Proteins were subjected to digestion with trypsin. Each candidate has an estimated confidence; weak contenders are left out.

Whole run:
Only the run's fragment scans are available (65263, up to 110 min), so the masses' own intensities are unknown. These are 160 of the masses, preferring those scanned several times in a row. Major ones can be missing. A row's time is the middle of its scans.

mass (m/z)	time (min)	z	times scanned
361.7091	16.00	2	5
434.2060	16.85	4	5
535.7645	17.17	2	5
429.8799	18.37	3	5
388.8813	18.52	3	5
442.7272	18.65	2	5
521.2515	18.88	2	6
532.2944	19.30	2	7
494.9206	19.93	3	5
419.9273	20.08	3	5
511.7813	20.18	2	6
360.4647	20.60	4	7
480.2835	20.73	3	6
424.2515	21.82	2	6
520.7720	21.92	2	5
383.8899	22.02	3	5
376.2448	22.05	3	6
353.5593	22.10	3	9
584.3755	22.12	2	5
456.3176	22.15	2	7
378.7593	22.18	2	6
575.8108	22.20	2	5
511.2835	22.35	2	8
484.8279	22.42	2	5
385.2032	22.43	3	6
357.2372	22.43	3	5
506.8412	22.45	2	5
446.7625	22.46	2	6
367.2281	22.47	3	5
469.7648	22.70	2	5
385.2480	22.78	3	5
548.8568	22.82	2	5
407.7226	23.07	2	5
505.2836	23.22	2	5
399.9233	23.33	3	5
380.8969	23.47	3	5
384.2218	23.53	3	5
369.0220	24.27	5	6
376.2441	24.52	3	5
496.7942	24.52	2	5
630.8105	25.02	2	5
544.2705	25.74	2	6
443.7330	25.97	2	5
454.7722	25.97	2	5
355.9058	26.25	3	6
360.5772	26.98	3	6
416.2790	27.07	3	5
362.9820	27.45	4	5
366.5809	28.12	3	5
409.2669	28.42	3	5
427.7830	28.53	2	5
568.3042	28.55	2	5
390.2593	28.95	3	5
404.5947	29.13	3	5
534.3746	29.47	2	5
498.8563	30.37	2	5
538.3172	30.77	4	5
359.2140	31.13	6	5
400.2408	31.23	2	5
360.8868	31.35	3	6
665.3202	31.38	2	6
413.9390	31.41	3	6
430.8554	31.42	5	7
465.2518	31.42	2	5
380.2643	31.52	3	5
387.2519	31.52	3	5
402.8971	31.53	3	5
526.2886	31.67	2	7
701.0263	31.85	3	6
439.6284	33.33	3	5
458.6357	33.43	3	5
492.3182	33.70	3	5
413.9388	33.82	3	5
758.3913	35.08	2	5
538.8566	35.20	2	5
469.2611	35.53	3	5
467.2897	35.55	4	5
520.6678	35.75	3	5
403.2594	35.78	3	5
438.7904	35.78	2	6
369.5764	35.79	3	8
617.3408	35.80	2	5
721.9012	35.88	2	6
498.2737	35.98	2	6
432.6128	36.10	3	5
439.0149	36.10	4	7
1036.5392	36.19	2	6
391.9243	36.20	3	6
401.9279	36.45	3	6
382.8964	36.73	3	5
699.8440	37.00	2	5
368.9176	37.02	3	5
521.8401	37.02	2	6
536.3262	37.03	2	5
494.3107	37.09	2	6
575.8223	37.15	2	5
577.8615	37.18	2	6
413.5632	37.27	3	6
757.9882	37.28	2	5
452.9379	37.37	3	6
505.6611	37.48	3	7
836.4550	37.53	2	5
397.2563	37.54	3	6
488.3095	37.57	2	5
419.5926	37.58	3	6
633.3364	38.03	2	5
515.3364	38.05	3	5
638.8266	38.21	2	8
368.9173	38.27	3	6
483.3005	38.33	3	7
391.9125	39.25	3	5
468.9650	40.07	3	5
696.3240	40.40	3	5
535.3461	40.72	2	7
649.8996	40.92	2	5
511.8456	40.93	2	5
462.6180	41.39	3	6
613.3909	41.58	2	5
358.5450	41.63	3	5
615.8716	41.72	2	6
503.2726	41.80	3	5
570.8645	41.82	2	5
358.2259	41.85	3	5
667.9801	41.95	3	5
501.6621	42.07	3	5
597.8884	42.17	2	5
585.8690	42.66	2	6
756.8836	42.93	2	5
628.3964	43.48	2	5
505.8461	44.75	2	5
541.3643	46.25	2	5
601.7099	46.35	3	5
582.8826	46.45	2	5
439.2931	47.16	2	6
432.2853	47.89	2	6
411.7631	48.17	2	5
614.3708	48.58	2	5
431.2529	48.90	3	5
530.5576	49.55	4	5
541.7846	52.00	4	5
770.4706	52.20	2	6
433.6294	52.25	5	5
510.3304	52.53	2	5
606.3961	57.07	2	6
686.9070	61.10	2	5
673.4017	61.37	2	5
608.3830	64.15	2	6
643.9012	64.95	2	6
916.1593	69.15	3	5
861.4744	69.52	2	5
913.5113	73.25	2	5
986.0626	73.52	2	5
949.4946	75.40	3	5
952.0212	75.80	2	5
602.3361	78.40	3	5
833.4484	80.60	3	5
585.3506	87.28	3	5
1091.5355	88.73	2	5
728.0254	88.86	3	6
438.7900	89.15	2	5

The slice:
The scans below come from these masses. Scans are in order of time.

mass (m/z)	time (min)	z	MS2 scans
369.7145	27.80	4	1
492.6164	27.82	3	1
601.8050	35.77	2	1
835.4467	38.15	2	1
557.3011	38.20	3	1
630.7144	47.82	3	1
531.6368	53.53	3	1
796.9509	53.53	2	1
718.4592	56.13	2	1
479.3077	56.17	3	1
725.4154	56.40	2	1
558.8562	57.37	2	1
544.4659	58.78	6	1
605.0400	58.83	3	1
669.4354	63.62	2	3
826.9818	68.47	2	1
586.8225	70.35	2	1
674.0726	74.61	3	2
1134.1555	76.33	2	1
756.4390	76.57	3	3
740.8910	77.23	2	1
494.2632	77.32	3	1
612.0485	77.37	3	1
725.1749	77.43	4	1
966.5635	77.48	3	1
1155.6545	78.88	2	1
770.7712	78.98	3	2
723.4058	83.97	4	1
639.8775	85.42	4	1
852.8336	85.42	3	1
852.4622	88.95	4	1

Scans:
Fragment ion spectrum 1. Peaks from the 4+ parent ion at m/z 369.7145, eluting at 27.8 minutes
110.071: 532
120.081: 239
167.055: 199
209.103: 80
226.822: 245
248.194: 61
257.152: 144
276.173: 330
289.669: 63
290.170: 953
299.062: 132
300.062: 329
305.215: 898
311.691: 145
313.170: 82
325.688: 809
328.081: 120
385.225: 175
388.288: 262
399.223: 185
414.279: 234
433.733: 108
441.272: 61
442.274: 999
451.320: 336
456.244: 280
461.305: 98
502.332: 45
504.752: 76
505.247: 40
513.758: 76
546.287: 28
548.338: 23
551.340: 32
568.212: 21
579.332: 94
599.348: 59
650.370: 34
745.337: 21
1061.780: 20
Plausible peptides: {"(tmtpro)-HHAFNNK(tmtpro)": 0.99}
Peak annotations: immonium H 110.07; immonium F 120.08; internal HA 209.10; b2++ 290.17; tag ion 305.22; b3++ 325.69; b4++ 399.22; a1 414.28; b1 442.27; y1 451.32; b5++ 456.24; b6-NH3++ 504.75; y2-NH3 548.34; a2 551.34; b2 579.33; b3 650.37

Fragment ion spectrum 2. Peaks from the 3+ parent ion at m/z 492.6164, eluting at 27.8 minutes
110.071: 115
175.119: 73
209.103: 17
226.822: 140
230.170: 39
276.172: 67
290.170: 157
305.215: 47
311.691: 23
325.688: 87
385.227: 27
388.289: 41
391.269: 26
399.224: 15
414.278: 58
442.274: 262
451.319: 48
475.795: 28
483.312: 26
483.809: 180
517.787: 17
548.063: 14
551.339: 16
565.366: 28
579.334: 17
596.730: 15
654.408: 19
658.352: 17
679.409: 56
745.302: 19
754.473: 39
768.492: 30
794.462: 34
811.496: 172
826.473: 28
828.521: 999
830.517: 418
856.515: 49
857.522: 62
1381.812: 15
The same neutral mass as scan 1, in a different charge state and at about the same time. The peaks in common include that scan's b1, b2, b2++, b3++, b4++ and y1.
Plausible peptides: {"(tmtpro)-HHAFNNK(tmtpro)": 0.99}
Peak annotations: immonium H 110.07; b2++ 290.17; tag ion 305.22; b3++ 325.69; b4++ 399.22; a1 414.28; b1 442.27; y1 451.32; y6++ 517.79; a2 551.34; y2 565.37; b2 579.33; y3 679.41; y4 826.47

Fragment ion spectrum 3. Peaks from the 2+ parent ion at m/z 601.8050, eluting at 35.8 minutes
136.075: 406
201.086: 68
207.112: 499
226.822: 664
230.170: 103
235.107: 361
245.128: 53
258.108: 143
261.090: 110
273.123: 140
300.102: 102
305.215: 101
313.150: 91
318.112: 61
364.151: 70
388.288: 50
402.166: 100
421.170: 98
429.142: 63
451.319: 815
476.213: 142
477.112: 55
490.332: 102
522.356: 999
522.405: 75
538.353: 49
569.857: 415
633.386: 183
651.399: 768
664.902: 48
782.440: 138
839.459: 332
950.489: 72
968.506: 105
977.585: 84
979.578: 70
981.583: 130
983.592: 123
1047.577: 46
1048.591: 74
Plausible peptides: {"YAEGMEAK(tmtpro)": 0.99}
Peak annotations: immonium Y 136.08; internal AE 201.09; a2 207.11; b2 235.11; internal AEG 258.11; internal ME 261.09; internal EGM-H2O 300.10; tag ion 305.22; internal EGM 318.11; b3 364.15; b4 421.17; y1 451.32; y2 522.36; y3-H2O 633.39; y3 651.40; y4 782.44; y5 839.46; y6-H2O 950.49; y6 968.51

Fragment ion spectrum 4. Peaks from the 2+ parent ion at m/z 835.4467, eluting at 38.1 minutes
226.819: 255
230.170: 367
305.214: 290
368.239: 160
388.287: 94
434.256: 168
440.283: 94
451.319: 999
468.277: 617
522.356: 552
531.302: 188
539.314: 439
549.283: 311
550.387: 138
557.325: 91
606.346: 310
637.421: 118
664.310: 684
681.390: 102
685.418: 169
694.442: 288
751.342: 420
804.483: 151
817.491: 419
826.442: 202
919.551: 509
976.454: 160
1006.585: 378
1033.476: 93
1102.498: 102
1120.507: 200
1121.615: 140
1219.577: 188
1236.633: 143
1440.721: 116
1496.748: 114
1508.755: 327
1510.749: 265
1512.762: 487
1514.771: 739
Plausible peptides: {"(tmtpro)-EDDSPQGSVK(tmtpro)": 0.99}
Peak annotations: tag ion 305.21; b1 434.26; y1 451.32; b2 549.28; y2 550.39; y3 637.42; b3 664.31; y4 694.44; b4 751.34; y5-H2O 804.48; p-H2O++ 826.44; y6 919.55; b6 976.45; y7 1006.59; b7 1033.48; b8-H2O 1102.50; b8 1120.51; y8 1121.62; b9 1219.58; y9 1236.63

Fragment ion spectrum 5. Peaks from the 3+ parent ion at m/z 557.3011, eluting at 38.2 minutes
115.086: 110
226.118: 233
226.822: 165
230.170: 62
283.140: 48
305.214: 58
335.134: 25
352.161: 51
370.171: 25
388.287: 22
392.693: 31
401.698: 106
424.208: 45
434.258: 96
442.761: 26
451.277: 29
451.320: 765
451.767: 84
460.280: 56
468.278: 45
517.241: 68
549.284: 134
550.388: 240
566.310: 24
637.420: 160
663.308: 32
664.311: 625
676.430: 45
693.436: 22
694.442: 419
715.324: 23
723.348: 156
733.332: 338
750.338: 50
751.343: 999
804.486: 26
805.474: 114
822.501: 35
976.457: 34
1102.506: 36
The same neutral mass as scan 4, in a different charge state and at about the same time. Shared peaks include scan 4's b2, b3, b4, b6, y1, y2, y3 and y4.
Plausible peptides: {"(tmtpro)-EDDSPQGSVK(tmtpro)": 0.99}
Peak annotations: internal PQ 226.12; internal PQG 283.14; tag ion 305.21; internal SPQG 370.17; b1 434.26; y6-H2O++ 451.28; y1 451.32; y6-NH3++ 451.77; y6++ 460.28; b2 549.28; y2 550.39; y3 637.42; b3 664.31; y4-H2O 676.43; y4 694.44; a4 723.35; b4-H2O 733.33; b4 751.34; y5-H2O 804.49; y5-NH3 805.47; y5 822.50; b6 976.46; b8-H2O 1102.51

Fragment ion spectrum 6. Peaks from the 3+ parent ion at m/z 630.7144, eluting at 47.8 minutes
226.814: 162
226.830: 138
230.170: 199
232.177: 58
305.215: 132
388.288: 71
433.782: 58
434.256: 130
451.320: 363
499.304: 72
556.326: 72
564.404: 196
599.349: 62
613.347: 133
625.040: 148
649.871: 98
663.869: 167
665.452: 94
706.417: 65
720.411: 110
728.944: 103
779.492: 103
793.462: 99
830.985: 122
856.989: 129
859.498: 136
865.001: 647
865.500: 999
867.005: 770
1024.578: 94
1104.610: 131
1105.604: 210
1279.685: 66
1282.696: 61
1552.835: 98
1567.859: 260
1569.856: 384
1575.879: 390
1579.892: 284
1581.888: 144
Plausible peptides: {"(tmtpro)-EK(tmtpro)MNNTLK(tmtpro)": 0.99}
Peak annotations: tag ion 305.22; b2++ 433.78; b1 434.26; y1 451.32; b3++ 499.30; b4++ 556.33; y2 564.40; b5++ 613.35; p-NH3+++ 625.04; b6++ 663.87; y3 665.45; b7++ 720.41; y7++ 728.94; y4 779.49; y6 1024.58

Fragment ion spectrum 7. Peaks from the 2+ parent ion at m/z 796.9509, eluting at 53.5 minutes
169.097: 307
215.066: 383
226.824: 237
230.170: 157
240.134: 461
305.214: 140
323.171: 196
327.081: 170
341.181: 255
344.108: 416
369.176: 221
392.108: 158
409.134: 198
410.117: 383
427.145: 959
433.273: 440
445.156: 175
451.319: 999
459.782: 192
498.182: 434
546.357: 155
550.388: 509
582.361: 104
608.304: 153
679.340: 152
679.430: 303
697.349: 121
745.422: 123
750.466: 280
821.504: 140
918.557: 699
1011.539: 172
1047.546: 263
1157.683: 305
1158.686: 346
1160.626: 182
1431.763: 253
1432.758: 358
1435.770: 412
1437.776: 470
Plausible peptides: {"(tmtpro)-QIGGSTYMK(tmtpro)": 0.99}
Peak annotations: tag ion 305.21; b1 433.27; y1 451.32; b2 546.36; y2 582.36; y3 745.42; b7 1011.54; y7 1047.55; y8 1160.63

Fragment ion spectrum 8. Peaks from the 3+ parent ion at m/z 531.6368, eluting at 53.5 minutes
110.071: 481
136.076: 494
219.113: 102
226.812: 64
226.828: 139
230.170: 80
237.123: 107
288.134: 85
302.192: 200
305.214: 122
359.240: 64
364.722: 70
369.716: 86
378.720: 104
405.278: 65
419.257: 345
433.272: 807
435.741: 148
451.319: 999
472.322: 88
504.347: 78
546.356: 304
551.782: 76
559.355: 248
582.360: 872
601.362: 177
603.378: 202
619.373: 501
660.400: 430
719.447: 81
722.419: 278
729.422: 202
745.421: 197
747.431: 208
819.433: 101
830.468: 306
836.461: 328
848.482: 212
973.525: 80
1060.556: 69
The same neutral mass as scan 7, at another charge and at about the same time. The peaks in common include that scan's b1, b2, y1, y2 and y3.
Plausible peptides: {"(tmtpro)-QIGGSTYMK(tmtpro)": 0.99}
Peak annotations: immonium Y 136.08; tag ion 305.21; a1 405.28; b1 433.27; y1 451.32; b2 546.36; y2 582.36; b3 603.38; b4 660.40; b5-H2O 729.42; y3 745.42; b5 747.43; b6-H2O 830.47; b6 848.48

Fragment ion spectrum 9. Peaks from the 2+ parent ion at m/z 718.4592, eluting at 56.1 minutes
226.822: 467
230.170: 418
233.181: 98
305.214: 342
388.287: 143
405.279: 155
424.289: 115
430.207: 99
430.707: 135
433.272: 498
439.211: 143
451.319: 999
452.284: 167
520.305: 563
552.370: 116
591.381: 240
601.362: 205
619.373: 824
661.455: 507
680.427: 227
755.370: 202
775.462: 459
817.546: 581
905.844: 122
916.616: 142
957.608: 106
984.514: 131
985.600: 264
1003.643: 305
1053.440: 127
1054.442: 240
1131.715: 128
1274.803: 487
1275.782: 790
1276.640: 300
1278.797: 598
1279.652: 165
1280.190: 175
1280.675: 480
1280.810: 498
Plausible peptides: {"(tmtpro)-QSVVGPIK(tmtpro)": 0.99}
Peak annotations: tag ion 305.21; a1 405.28; b1 433.27; y1 451.32; b2 520.31; a3 591.38; b3-H2O 601.36; b3 619.37; y3 661.46; b5 775.46; y5 817.55; y6 916.62; a7 957.61; b7 985.60; y7 1003.64

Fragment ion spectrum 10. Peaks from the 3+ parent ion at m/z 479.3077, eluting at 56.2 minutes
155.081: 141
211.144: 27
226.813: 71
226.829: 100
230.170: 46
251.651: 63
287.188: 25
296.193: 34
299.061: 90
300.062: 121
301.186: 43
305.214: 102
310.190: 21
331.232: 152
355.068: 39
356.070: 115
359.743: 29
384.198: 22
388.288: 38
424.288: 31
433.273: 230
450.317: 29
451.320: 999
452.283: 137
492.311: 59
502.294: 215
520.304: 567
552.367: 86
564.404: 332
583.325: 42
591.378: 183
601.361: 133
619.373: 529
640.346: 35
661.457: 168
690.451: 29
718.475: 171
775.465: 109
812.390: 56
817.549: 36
The same neutral mass as scan 9, in a different charge state and at about the same time. Recurring here: that scan's b1, b2, b3, b5, y1, y3 and y5.
Plausible peptides: {"(tmtpro)-QSVVGPIK(tmtpro)": 0.99}
Peak annotations: internal GP 155.08; internal PI 211.14; tag ion 305.21; y3++ 331.23; y4++ 359.74; b1 433.27; y1 451.32; a2 492.31; b2-H2O 502.29; b2 520.30; y2 564.40; a3 591.38; b3-H2O 601.36; b3 619.37; y3 661.46; y4 718.48; b5 775.47; y5 817.55

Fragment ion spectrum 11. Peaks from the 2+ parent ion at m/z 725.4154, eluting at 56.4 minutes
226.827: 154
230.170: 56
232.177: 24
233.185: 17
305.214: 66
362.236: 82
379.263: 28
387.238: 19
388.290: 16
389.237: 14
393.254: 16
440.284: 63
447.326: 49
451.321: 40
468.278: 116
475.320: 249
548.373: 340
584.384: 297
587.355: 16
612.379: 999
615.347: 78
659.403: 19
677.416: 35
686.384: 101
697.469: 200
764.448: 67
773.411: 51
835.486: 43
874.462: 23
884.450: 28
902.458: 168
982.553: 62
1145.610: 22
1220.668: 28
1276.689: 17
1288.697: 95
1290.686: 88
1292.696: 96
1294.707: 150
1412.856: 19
Plausible peptides: {"(tmtpro)-YFASEPK(tmtpro)": 0.99}
Peak annotations: tag ion 305.21; a1 440.28; y1 451.32; b1 468.28; y2 548.37; a2 587.36; b2 615.35; y3-H2O 659.40; y3 677.42; b3 686.38; y4 764.45; b4 773.41; y5 835.49; a5 874.46; b5-H2O 884.45; b5 902.46; y6 982.55

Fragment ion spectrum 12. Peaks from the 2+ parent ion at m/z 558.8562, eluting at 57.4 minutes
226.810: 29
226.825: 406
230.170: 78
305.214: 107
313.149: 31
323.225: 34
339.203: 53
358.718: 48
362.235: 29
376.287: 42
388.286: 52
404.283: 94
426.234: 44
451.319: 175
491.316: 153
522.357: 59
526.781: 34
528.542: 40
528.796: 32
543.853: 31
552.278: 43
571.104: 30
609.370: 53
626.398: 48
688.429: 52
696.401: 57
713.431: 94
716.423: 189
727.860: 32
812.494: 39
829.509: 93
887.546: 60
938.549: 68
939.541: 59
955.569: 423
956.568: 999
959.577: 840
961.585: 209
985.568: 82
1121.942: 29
Plausible peptides: {"(tmtpro)-VSPQLLR": 0.95}
Peak annotations: tag ion 305.21; a1 376.29; b1 404.28; b2 491.32; y5-NH3 609.37; y5 626.40; a4 688.43; y6-NH3 696.40; y6 713.43; b4 716.42; b5 829.51

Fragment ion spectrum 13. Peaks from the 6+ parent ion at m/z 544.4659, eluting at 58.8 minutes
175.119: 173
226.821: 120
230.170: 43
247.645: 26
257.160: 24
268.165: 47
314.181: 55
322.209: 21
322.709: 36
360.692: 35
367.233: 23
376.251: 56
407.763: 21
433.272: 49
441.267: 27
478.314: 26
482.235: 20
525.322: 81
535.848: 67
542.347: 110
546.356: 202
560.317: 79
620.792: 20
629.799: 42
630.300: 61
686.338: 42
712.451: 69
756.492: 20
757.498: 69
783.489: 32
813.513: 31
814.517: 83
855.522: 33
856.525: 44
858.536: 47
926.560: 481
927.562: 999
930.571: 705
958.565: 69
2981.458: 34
Plausible peptides: {"(tmtpro)-K(tmtpro)FAQTHIDEVIIGHTNEPEYRR": 0.90}
Peak annotations: y1 175.12; y3++ 247.65; y5++ 360.69; b6+++ 441.27; b3++ 478.31; y7++ 482.24; b4++ 542.35; b9+++ 560.32; y10-H2O++ 620.79; y10++ 629.80; y10++ isotope 630.30; y11++ 686.34

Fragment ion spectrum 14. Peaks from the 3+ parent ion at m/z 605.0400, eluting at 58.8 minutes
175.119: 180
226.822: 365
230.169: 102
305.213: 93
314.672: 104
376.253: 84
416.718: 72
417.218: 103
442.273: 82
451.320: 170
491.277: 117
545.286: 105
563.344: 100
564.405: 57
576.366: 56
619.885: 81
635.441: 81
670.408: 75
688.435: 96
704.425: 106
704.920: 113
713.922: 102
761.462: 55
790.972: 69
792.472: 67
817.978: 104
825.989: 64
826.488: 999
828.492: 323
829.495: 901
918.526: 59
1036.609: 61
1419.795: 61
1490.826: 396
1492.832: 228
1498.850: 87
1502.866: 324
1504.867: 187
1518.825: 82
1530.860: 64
Plausible peptides: {"(tmtpro)-ASK(tmtpro)TELTSIVR": 0.90}
Peak annotations: y1 175.12; tag ion 305.21; b1 376.25; b5++ 563.34; b6++ 619.89; b7++ 670.41; y6 688.44; b8-H2O++ 704.92; b8++ 713.92; b9-H2O++ 761.46; y8 918.53

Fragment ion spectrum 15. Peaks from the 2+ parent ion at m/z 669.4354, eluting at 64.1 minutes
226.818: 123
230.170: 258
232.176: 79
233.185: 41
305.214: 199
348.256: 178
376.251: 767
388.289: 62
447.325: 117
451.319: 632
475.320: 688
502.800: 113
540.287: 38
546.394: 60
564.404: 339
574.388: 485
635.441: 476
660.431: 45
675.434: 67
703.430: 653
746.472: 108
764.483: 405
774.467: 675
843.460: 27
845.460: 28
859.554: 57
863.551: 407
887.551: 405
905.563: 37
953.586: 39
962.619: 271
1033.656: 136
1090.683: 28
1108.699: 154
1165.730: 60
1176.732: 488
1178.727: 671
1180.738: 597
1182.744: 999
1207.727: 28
Plausible peptides: {"(tmtpro)-AVVEALK(tmtpro)": 0.99}
Peak annotations: tag ion 305.21; a1 348.26; b1 376.25; a2 447.33; y1 451.32; b2 475.32; a3 546.39; y2 564.40; b3 574.39; y3 635.44; p-H2O++ 660.43; a4 675.43; b4 703.43; y4-H2O 746.47; y4 764.48; b5 774.47; a6 859.55; y5 863.55; b6 887.55; y6 962.62

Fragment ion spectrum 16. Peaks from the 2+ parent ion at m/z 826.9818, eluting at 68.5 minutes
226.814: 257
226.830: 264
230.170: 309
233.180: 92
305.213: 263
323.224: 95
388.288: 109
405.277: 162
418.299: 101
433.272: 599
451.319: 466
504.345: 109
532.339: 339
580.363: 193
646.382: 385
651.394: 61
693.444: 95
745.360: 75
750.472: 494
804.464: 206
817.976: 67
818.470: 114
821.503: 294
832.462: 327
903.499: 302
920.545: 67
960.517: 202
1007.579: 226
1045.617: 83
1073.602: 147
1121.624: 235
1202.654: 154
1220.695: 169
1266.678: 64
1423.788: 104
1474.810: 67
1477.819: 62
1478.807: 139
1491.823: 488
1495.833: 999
Plausible peptides: {"(tmtpro)-QVNWAGLEK(tmtpro)": 0.99}
Peak annotations: tag ion 305.21; a1 405.28; b1 433.27; y1 451.32; a2 504.35; b2 532.34; y2 580.36; b3 646.38; y3 693.44; y4 750.47; a4 804.46; p-H2O++ 817.98; p-NH3++ 818.47; y5 821.50; b4 832.46; b5 903.50; b6 960.52; y6 1007.58; b7 1073.60; y7 1121.62; b8 1202.65; y8 1220.70

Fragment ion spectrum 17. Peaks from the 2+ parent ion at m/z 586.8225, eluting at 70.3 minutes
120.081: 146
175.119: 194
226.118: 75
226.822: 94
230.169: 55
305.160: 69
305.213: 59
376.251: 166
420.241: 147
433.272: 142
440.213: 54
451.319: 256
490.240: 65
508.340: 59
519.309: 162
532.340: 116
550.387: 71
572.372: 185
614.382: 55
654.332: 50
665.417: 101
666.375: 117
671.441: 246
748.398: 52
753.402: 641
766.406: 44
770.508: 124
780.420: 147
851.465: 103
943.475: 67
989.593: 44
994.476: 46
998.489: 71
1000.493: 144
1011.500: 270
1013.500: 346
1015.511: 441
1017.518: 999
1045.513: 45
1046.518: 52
Plausible peptides: {"(tmtpro)-DVFNAFR": 0.99}
Peak annotations: immonium F 120.08; y1 175.12; y2-NH3 305.16; tag ion 305.21; b1 420.24; y4-NH3 490.24; b2 519.31; y5 654.33; b3 666.38; y6 753.40; b4 780.42
Probable second peptide in the scan: (tmtpro)-APVVVPAGVDVK(tmtpro) [z=3] - y1 451.32; y2 550.39; b3 572.37; y3 665.42; b4 671.44; b5 770.51; y7 989.59

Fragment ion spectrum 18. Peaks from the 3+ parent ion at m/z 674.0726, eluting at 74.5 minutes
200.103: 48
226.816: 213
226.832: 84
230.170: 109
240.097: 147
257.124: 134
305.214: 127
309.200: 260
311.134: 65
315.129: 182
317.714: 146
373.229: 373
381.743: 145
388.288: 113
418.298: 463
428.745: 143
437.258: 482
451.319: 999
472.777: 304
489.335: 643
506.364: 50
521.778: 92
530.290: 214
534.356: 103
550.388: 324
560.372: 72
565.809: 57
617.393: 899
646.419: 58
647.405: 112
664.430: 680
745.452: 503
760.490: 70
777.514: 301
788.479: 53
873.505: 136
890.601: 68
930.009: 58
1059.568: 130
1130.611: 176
Plausible peptides: {"(tmtpro)-LAQQQADALLNVK(tmtpro)": 0.99}
Peak annotations: internal AQ 200.10; internal QQ 257.12; tag ion 305.21; internal QAD 315.13; b1 418.30; y1 451.32; b2 489.34; y2 550.39; b3 617.39; y3-H2O 646.42; y3-NH3 647.41; y3 664.43; b4 745.45; y4-NH3 760.49; y4 777.51; b5 873.51; y5 890.60; b7 1059.57; b8 1130.61

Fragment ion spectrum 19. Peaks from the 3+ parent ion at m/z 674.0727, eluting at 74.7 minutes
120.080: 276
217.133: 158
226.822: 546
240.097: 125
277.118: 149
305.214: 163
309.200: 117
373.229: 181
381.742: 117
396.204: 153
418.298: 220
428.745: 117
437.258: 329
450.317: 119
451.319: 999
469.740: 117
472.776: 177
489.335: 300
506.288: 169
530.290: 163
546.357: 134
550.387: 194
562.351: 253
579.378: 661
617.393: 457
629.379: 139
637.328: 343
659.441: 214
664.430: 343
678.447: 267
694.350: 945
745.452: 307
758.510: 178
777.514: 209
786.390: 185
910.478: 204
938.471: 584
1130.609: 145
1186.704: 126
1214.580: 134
The same precursor as scan 18 and at about the same time. Recurring here: that scan's b2, b3, b4, b8, y1, y2, y3 and y4.
Plausible peptides: {"(tmtpro)-LAQQQADALLNVK(tmtpro)": 0.99}
Peak annotations: tag ion 305.21; b1 418.30; y1 451.32; b2 489.34; y2 550.39; b3 617.39; y9-H2O++ 629.38; y3 664.43; b4 745.45; y4 777.51; b8 1130.61

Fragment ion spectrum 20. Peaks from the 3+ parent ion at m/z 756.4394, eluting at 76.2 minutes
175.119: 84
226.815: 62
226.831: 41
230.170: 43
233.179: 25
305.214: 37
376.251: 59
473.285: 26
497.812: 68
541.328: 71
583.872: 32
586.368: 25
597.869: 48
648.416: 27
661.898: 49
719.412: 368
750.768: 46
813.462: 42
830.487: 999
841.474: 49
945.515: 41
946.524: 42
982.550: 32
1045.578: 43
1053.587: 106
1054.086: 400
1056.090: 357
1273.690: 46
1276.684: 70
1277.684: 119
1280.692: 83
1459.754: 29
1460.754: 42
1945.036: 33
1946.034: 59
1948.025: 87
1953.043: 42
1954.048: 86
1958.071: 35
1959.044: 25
Plausible peptides: {"(tmtpro)-AK(tmtpro)GQ(deam)SLQDPFLNALR": 0.95}
Peak annotations: y1 175.12; tag ion 305.21; b1 376.25; y4 473.29; b4++ 497.81; b5++ 541.33; y5 586.37; b6++ 597.87; b7++ 661.90; b8++ 719.41; p-NH3+++ 750.77; y7-NH3 813.46; y7 830.49; b10++ 841.47; y8 945.52; y14++ 946.52; y11 1273.69; y13 1459.75; y13 isotope 1460.75

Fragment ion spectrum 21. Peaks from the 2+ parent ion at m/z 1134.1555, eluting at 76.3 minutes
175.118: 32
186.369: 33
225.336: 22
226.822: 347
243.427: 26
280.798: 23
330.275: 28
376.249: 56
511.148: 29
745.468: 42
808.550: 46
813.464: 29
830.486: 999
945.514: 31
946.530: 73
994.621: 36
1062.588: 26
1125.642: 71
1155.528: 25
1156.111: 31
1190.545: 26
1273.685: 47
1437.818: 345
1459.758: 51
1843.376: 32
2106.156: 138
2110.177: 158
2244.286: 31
The same neutral mass as scan 20, at another charge and at about the same time. Shared peaks include that scan's b1, y1, y7, y8, y11, y13 and y14++.
Plausible peptides: {"(tmtpro)-AK(tmtpro)GQ(deam)SLQDPFLNALR": 0.85, "another sequence or form": 0.15}
Peak annotations: y1 175.12; b1 376.25; b2 808.55; y7-NH3 813.46; y7 830.49; y8 945.51; y14++ 946.53; b4 994.62; p-NH3++ 1125.64; y11 1273.69; b8 1437.82; y13 1459.76

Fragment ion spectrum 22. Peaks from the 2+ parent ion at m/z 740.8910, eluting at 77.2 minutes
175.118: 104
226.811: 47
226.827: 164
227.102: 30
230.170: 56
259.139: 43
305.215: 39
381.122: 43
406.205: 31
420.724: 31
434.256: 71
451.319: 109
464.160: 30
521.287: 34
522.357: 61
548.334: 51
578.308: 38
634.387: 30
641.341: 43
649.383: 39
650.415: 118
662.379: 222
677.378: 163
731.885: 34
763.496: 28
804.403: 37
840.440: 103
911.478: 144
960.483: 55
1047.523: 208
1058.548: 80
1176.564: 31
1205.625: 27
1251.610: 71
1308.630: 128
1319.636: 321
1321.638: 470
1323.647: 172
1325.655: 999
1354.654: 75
Plausible peptides: {"(tmtpro)-ESGVYAFFTR": 0.99}
Peak annotations: y1 175.12; y2-NH3 259.14; tag ion 305.22; y3-NH3 406.21; b1 434.26; b2 521.29; b3 578.31; y5 641.34; a4 649.38; b4 677.38; p-H2O++ 731.89; y6 804.40; b5 840.44; b6 911.48; y8 960.48; y9 1047.52; b7 1058.55; b8 1205.63

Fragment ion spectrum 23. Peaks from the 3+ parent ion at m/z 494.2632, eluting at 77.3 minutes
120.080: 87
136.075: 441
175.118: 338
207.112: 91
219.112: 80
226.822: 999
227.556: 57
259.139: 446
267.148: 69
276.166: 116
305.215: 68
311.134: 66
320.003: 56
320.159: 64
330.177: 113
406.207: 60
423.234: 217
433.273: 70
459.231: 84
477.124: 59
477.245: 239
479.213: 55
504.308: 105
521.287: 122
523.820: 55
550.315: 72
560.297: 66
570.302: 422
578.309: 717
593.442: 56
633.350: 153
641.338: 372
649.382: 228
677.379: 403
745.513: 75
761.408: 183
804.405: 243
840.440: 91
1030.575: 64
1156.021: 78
The same neutral mass as scan 22, in a different charge state and at about the same time. Shared peaks include that scan's b2, b3, b4, b5, y1, y5 and y6.
Plausible peptides: {"(tmtpro)-ESGVYAFFTR": 0.99}
Peak annotations: immonium F 120.08; immonium Y 136.08; y1 175.12; internal AF 219.11; y2-NH3 259.14; y2 276.17; tag ion 305.22; internal GVY 320.16; y3-NH3 406.21; y3 423.23; b2 521.29; a3 550.32; b3-H2O 560.30; y4 570.30; b3 578.31; y5 641.34; a4 649.38; b4 677.38; y6 804.41; b5 840.44

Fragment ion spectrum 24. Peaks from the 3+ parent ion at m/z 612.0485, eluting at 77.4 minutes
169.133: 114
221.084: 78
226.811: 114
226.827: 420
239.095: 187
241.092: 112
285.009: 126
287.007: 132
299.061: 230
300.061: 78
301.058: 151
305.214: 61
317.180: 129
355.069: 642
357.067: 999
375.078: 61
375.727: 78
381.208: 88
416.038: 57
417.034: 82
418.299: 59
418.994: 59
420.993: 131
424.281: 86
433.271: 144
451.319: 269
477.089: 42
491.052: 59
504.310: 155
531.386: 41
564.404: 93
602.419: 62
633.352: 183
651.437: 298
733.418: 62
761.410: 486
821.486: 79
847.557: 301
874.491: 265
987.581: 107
Plausible peptides: {"(tmtpro)-QAEQLLPVSIK(tmtpro)": 0.99}
Peak annotations: tag ion 305.21; y5++ 424.28; b1 433.27; y1 451.32; b2 504.31; y2 564.40; b3 633.35; y3 651.44; a4 733.42; b4 761.41; y5 847.56; b5 874.49; b6 987.58

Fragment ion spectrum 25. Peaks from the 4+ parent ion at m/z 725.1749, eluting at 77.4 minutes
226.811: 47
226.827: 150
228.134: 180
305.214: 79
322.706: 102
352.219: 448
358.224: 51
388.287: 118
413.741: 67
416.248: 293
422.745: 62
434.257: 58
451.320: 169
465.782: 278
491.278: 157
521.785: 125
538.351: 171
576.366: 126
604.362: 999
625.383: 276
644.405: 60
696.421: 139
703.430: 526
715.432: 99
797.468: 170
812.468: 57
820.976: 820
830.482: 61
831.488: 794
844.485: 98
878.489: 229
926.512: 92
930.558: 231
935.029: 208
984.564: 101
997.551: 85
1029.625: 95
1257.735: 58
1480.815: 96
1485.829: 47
Plausible peptides: {"(tmtpro)-EGIVQVVLDPNK(tmtpro)AETASSK(tmtpro)": 0.99}
Peak annotations: internal VQ 228.13; tag ion 305.21; b1 434.26; y1 451.32; b2 491.28; y2 538.35; a3 576.37; b3 604.36; y3 625.38; internal PNK(tmtpro) 644.41; y4 696.42; b4 703.43; y8++ 715.43; y5 797.47; y10-NH3++ 812.47; y10++ 820.98; b5 831.49; internal PNK(tmtpro)AE 844.49; y11++ 878.49; y6 926.51; b6 930.56; y12++ 935.03; y13++ 984.56; y7 997.55; b7 1029.63; b9 1257.74

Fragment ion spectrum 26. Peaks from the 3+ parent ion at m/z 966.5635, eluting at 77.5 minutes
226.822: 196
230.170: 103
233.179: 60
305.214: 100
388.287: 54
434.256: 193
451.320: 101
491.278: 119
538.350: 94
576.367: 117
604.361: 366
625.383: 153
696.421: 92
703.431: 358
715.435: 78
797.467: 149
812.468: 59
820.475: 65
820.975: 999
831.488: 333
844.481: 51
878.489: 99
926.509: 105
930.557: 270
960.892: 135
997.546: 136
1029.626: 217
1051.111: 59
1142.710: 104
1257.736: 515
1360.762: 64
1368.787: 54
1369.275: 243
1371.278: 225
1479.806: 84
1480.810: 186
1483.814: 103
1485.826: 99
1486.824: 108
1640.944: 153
Same neutral mass as scan 25, at another charge and at about the same time. The peaks in common include that scan's y3, y4, y5, y6, y7, y8++, y10++ and y11++.
Plausible peptides: {"(tmtpro)-EGIVQVVLDPNK(tmtpro)AETASSK(tmtpro)": 0.99}
Peak annotations: tag ion 305.21; b1 434.26; y1 451.32; b2 491.28; y2 538.35; a3 576.37; b3 604.36; y3 625.38; y4 696.42; b4 703.43; y8++ 715.44; y5 797.47; y10-NH3++ 812.47; y10++ 820.98; b5 831.49; internal PNK(tmtpro)AE 844.48; y11++ 878.49; y6 926.51; b6 930.56; p-NH3+++ 960.89; y7 997.55; b7 1029.63; b14++ 1051.11; b8 1142.71; b9 1257.74; y10 1640.94

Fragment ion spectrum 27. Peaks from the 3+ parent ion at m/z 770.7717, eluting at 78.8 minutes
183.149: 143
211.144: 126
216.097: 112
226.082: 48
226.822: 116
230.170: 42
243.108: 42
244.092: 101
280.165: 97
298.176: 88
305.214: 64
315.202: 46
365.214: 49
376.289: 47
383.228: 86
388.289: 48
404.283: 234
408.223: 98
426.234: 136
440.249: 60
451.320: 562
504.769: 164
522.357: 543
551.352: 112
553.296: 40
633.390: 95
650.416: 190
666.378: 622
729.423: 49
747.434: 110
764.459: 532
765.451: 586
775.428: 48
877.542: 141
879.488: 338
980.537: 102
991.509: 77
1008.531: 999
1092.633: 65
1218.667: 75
Plausible peptides: {"(tmtpro)-VFDVNEPLSQINQAK(tmtpro)": 0.99}
Peak annotations: internal PL-CO 183.15; internal PL 211.14; internal SQ 216.10; internal NE-H2O 226.08; internal NQ 243.11; internal NE 244.09; internal PLS-H2O 280.17; internal PLS 298.18; tag ion 305.21; a1 376.29; b1 404.28; internal PLSQ 426.23; y1 451.32; y2 522.36; b2 551.35; y3-NH3 633.39; y3 650.42; b3 666.38; b4-H2O 747.43; y4 764.46; b4 765.45; y5 877.54; b5 879.49; a6 980.54; b6-NH3 991.51; b6 1008.53; y7 1092.63; b8 1218.67

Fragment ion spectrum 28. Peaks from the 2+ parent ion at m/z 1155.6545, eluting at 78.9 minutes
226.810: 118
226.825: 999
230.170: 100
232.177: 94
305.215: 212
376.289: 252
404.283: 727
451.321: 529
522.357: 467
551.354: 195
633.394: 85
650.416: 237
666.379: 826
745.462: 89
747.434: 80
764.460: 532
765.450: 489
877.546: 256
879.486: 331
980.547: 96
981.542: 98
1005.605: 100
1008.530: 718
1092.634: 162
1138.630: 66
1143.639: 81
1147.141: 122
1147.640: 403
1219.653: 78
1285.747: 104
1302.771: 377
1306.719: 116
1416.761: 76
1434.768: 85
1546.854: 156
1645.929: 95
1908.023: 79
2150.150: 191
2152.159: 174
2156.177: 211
The same neutral mass as scan 27, in a different charge state and at about the same time. The peaks in common include that scan's b5, b6, y1, y2, y3, y4, y5 and y7.
Plausible peptides: {"(tmtpro)-VFDVNEPLSQINQAK(tmtpro)": 0.99}
Peak annotations: tag ion 305.22; a1 376.29; b1 404.28; y1 451.32; y2 522.36; b2 551.35; y3-NH3 633.39; y3 650.42; b3 666.38; b4-H2O 747.43; y4 764.46; b4 765.45; y5 877.55; b5 879.49; y6 1005.61; b6 1008.53; y7 1092.63; p-NH3++ 1147.14; y9-NH3 1285.75; y9 1302.77; b11 1546.85

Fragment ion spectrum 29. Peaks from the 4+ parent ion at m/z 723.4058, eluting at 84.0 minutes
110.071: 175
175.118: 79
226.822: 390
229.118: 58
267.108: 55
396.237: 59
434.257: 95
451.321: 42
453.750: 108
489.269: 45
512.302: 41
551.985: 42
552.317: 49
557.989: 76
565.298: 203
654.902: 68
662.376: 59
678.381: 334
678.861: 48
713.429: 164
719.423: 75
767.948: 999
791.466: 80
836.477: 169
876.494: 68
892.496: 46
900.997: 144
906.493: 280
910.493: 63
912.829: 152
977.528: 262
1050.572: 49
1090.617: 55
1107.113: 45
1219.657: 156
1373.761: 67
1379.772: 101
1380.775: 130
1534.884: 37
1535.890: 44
Plausible peptides: {"(tmtpro)-EMLLDAIEHPEK(tmtpro)YPNLTIR": 0.99}
Peak annotations: immonium H 110.07; y1 175.12; internal LD 229.12; internal EH 267.11; b1 434.26; y10+++ 512.30; y11+++ 557.99; b2 565.30; y8++ 654.90; y14+++ 662.38; b3 678.38; b9++ 678.86; y6 713.43; y9++ 719.42; y10++ 767.95; b4 791.47; y11++ 836.48; y7 876.49; y12++ 901.00; b5 906.49; b6 977.53; y15++ 1050.57; b7 1090.62; y16++ 1107.11; b8 1219.66; y10 1534.88; y10 isotope 1535.89

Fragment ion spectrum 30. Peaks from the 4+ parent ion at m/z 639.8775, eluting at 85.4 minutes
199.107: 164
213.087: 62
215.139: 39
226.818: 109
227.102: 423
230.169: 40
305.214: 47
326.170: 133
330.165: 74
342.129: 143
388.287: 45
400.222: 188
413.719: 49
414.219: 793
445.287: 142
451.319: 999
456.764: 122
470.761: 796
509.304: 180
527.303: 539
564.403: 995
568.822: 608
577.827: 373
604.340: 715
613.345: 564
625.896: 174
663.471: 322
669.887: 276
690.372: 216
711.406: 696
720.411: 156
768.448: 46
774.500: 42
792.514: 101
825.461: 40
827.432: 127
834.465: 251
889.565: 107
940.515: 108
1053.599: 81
Plausible peptides: {"(tmtpro)-VNGDHLITALTIDPEVLK(tmtpro)": 0.99}
Peak annotations: internal PE-CO 199.11; internal DP 213.09; internal IT 215.14; internal PE 227.10; tag ion 305.21; internal IDP 326.17; internal TID 330.17; internal DPE 342.13; b5++ 414.22; y5++ 445.29; y1 451.32; b6++ 470.76; b7++ 527.30; y2 564.40; b8-H2O++ 568.82; b8++ 577.83; b9-H2O++ 604.34; b9++ 613.35; y3 663.47; b10++ 669.89; b4 690.37; b11-H2O++ 711.41; b11++ 720.41; y4-H2O 774.50; y4 792.51; b13-H2O++ 825.46; b5 827.43; b13++ 834.47; y5 889.57; b6 940.52; b7 1053.60

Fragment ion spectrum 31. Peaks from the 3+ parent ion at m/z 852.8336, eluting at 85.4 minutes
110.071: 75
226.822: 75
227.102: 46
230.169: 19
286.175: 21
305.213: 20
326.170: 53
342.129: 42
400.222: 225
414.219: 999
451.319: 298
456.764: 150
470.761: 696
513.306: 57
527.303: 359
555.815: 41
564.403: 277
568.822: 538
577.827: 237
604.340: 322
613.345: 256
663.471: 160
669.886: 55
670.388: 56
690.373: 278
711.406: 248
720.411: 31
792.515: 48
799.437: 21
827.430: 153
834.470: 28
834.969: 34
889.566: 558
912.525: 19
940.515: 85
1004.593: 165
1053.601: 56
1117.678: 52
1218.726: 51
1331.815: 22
The same neutral mass as scan 30, at another charge and at about the same time. The peaks in common include scan 30's b10++, b11++, b13++, y1, y2, y3, y4 and y5.
Plausible peptides: {"(tmtpro)-VNGDHLITALTIDPEVLK(tmtpro)": 0.99}
Peak annotations: immonium H 110.07; internal PE 227.10; internal ITA 286.18; tag ion 305.21; internal IDP 326.17; internal DPE 342.13; b5++ 414.22; y1 451.32; b6++ 470.76; b7++ 527.30; y2 564.40; b8-H2O++ 568.82; b8++ 577.83; b9-H2O++ 604.34; b9++ 613.35; y3 663.47; b10++ 669.89; b10++ isotope 670.39; b4 690.37; b11-H2O++ 711.41; b11++ 720.41; y4 792.52; a5 799.44; b5 827.43; b13++ 834.47; b13++ isotope 834.97; y5 889.57; a6 912.53; b6 940.52; y6 1004.59; b7 1053.60; y7 1117.68; y8 1218.73; y9 1331.82

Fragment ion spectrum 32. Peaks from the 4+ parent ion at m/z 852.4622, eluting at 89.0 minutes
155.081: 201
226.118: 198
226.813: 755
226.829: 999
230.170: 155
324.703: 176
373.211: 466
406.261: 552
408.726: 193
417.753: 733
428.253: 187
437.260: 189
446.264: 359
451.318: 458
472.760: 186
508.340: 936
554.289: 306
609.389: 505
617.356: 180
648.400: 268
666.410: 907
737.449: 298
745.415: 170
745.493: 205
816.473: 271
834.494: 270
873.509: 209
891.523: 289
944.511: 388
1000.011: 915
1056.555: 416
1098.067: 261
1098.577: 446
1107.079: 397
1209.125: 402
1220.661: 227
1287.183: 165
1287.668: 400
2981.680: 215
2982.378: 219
Plausible peptides: {"(tmtpro)-TPNQAQYIANILDHDITFGVGPAGTGK(tmtpro)": 0.99}
Peak annotations: internal GP 155.08; internal GPA 226.12; y4-H2O++ 324.70; b1 406.26; y6++ 417.75; y7-H2O++ 437.26; y7++ 446.26; y1 451.32; y2 508.34; y3 609.39; b3 617.36; y4-H2O 648.40; y4 666.41; y5 737.45; b4 745.42; y6 834.49; y7-H2O 873.51; y7 891.52; b6 944.51; b15++ 1000.01; b16++ 1056.56; b17-H2O++ 1098.07; b17-NH3++ 1098.58; b17++ 1107.08; b19++ 1209.13; b8 1220.66; b21++ 1287.18; y22-NH3++ 1287.67

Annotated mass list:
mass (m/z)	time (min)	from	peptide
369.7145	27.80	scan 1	(tmtpro)-HHAFNNK(tmtpro)
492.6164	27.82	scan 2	(tmtpro)-HHAFNNK(tmtpro)
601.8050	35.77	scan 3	YAEGMEAK(tmtpro)
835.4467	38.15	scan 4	(tmtpro)-EDDSPQGSVK(tmtpro)
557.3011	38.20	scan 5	(tmtpro)-EDDSPQGSVK(tmtpro)
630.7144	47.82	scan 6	(tmtpro)-EK(tmtpro)MNNTLK(tmtpro)
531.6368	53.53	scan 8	(tmtpro)-QIGGSTYMK(tmtpro)
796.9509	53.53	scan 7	(tmtpro)-QIGGSTYMK(tmtpro)
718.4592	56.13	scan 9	(tmtpro)-QSVVGPIK(tmtpro)
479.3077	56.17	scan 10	(tmtpro)-QSVVGPIK(tmtpro)
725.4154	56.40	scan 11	(tmtpro)-YFASEPK(tmtpro)
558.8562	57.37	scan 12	(tmtpro)-VSPQLLR
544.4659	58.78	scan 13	(tmtpro)-K(tmtpro)FAQTHIDEVIIGHTNEPEYRR
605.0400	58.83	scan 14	(tmtpro)-ASK(tmtpro)TELTSIVR
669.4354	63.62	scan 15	(tmtpro)-AVVEALK(tmtpro)
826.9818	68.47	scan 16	(tmtpro)-QVNWAGLEK(tmtpro)
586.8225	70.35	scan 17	(tmtpro)-DVFNAFR
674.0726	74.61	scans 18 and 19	(tmtpro)-LAQQQADALLNVK(tmtpro)
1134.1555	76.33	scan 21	(tmtpro)-AK(tmtpro)GQ(deam)SLQDPFLNALR
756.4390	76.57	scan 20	(tmtpro)-AK(tmtpro)GQ(deam)SLQDPFLNALR
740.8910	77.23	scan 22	(tmtpro)-ESGVYAFFTR
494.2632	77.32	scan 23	(tmtpro)-ESGVYAFFTR
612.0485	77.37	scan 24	(tmtpro)-QAEQLLPVSIK(tmtpro)
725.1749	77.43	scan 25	(tmtpro)-EGIVQVVLDPNK(tmtpro)AETASSK(tmtpro)
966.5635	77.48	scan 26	(tmtpro)-EGIVQVVLDPNK(tmtpro)AETASSK(tmtpro)
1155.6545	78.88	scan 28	(tmtpro)-VFDVNEPLSQINQAK(tmtpro)
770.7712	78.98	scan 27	(tmtpro)-VFDVNEPLSQINQAK(tmtpro)
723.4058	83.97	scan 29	(tmtpro)-EMLLDAIEHPEK(tmtpro)YPNLTIR
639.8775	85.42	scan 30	(tmtpro)-VNGDHLITALTIDPEVLK(tmtpro)
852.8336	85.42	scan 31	(tmtpro)-VNGDHLITALTIDPEVLK(tmtpro)
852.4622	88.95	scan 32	(tmtpro)-TPNQAQYIANILDHDITFGVGPAGTGK(tmtpro)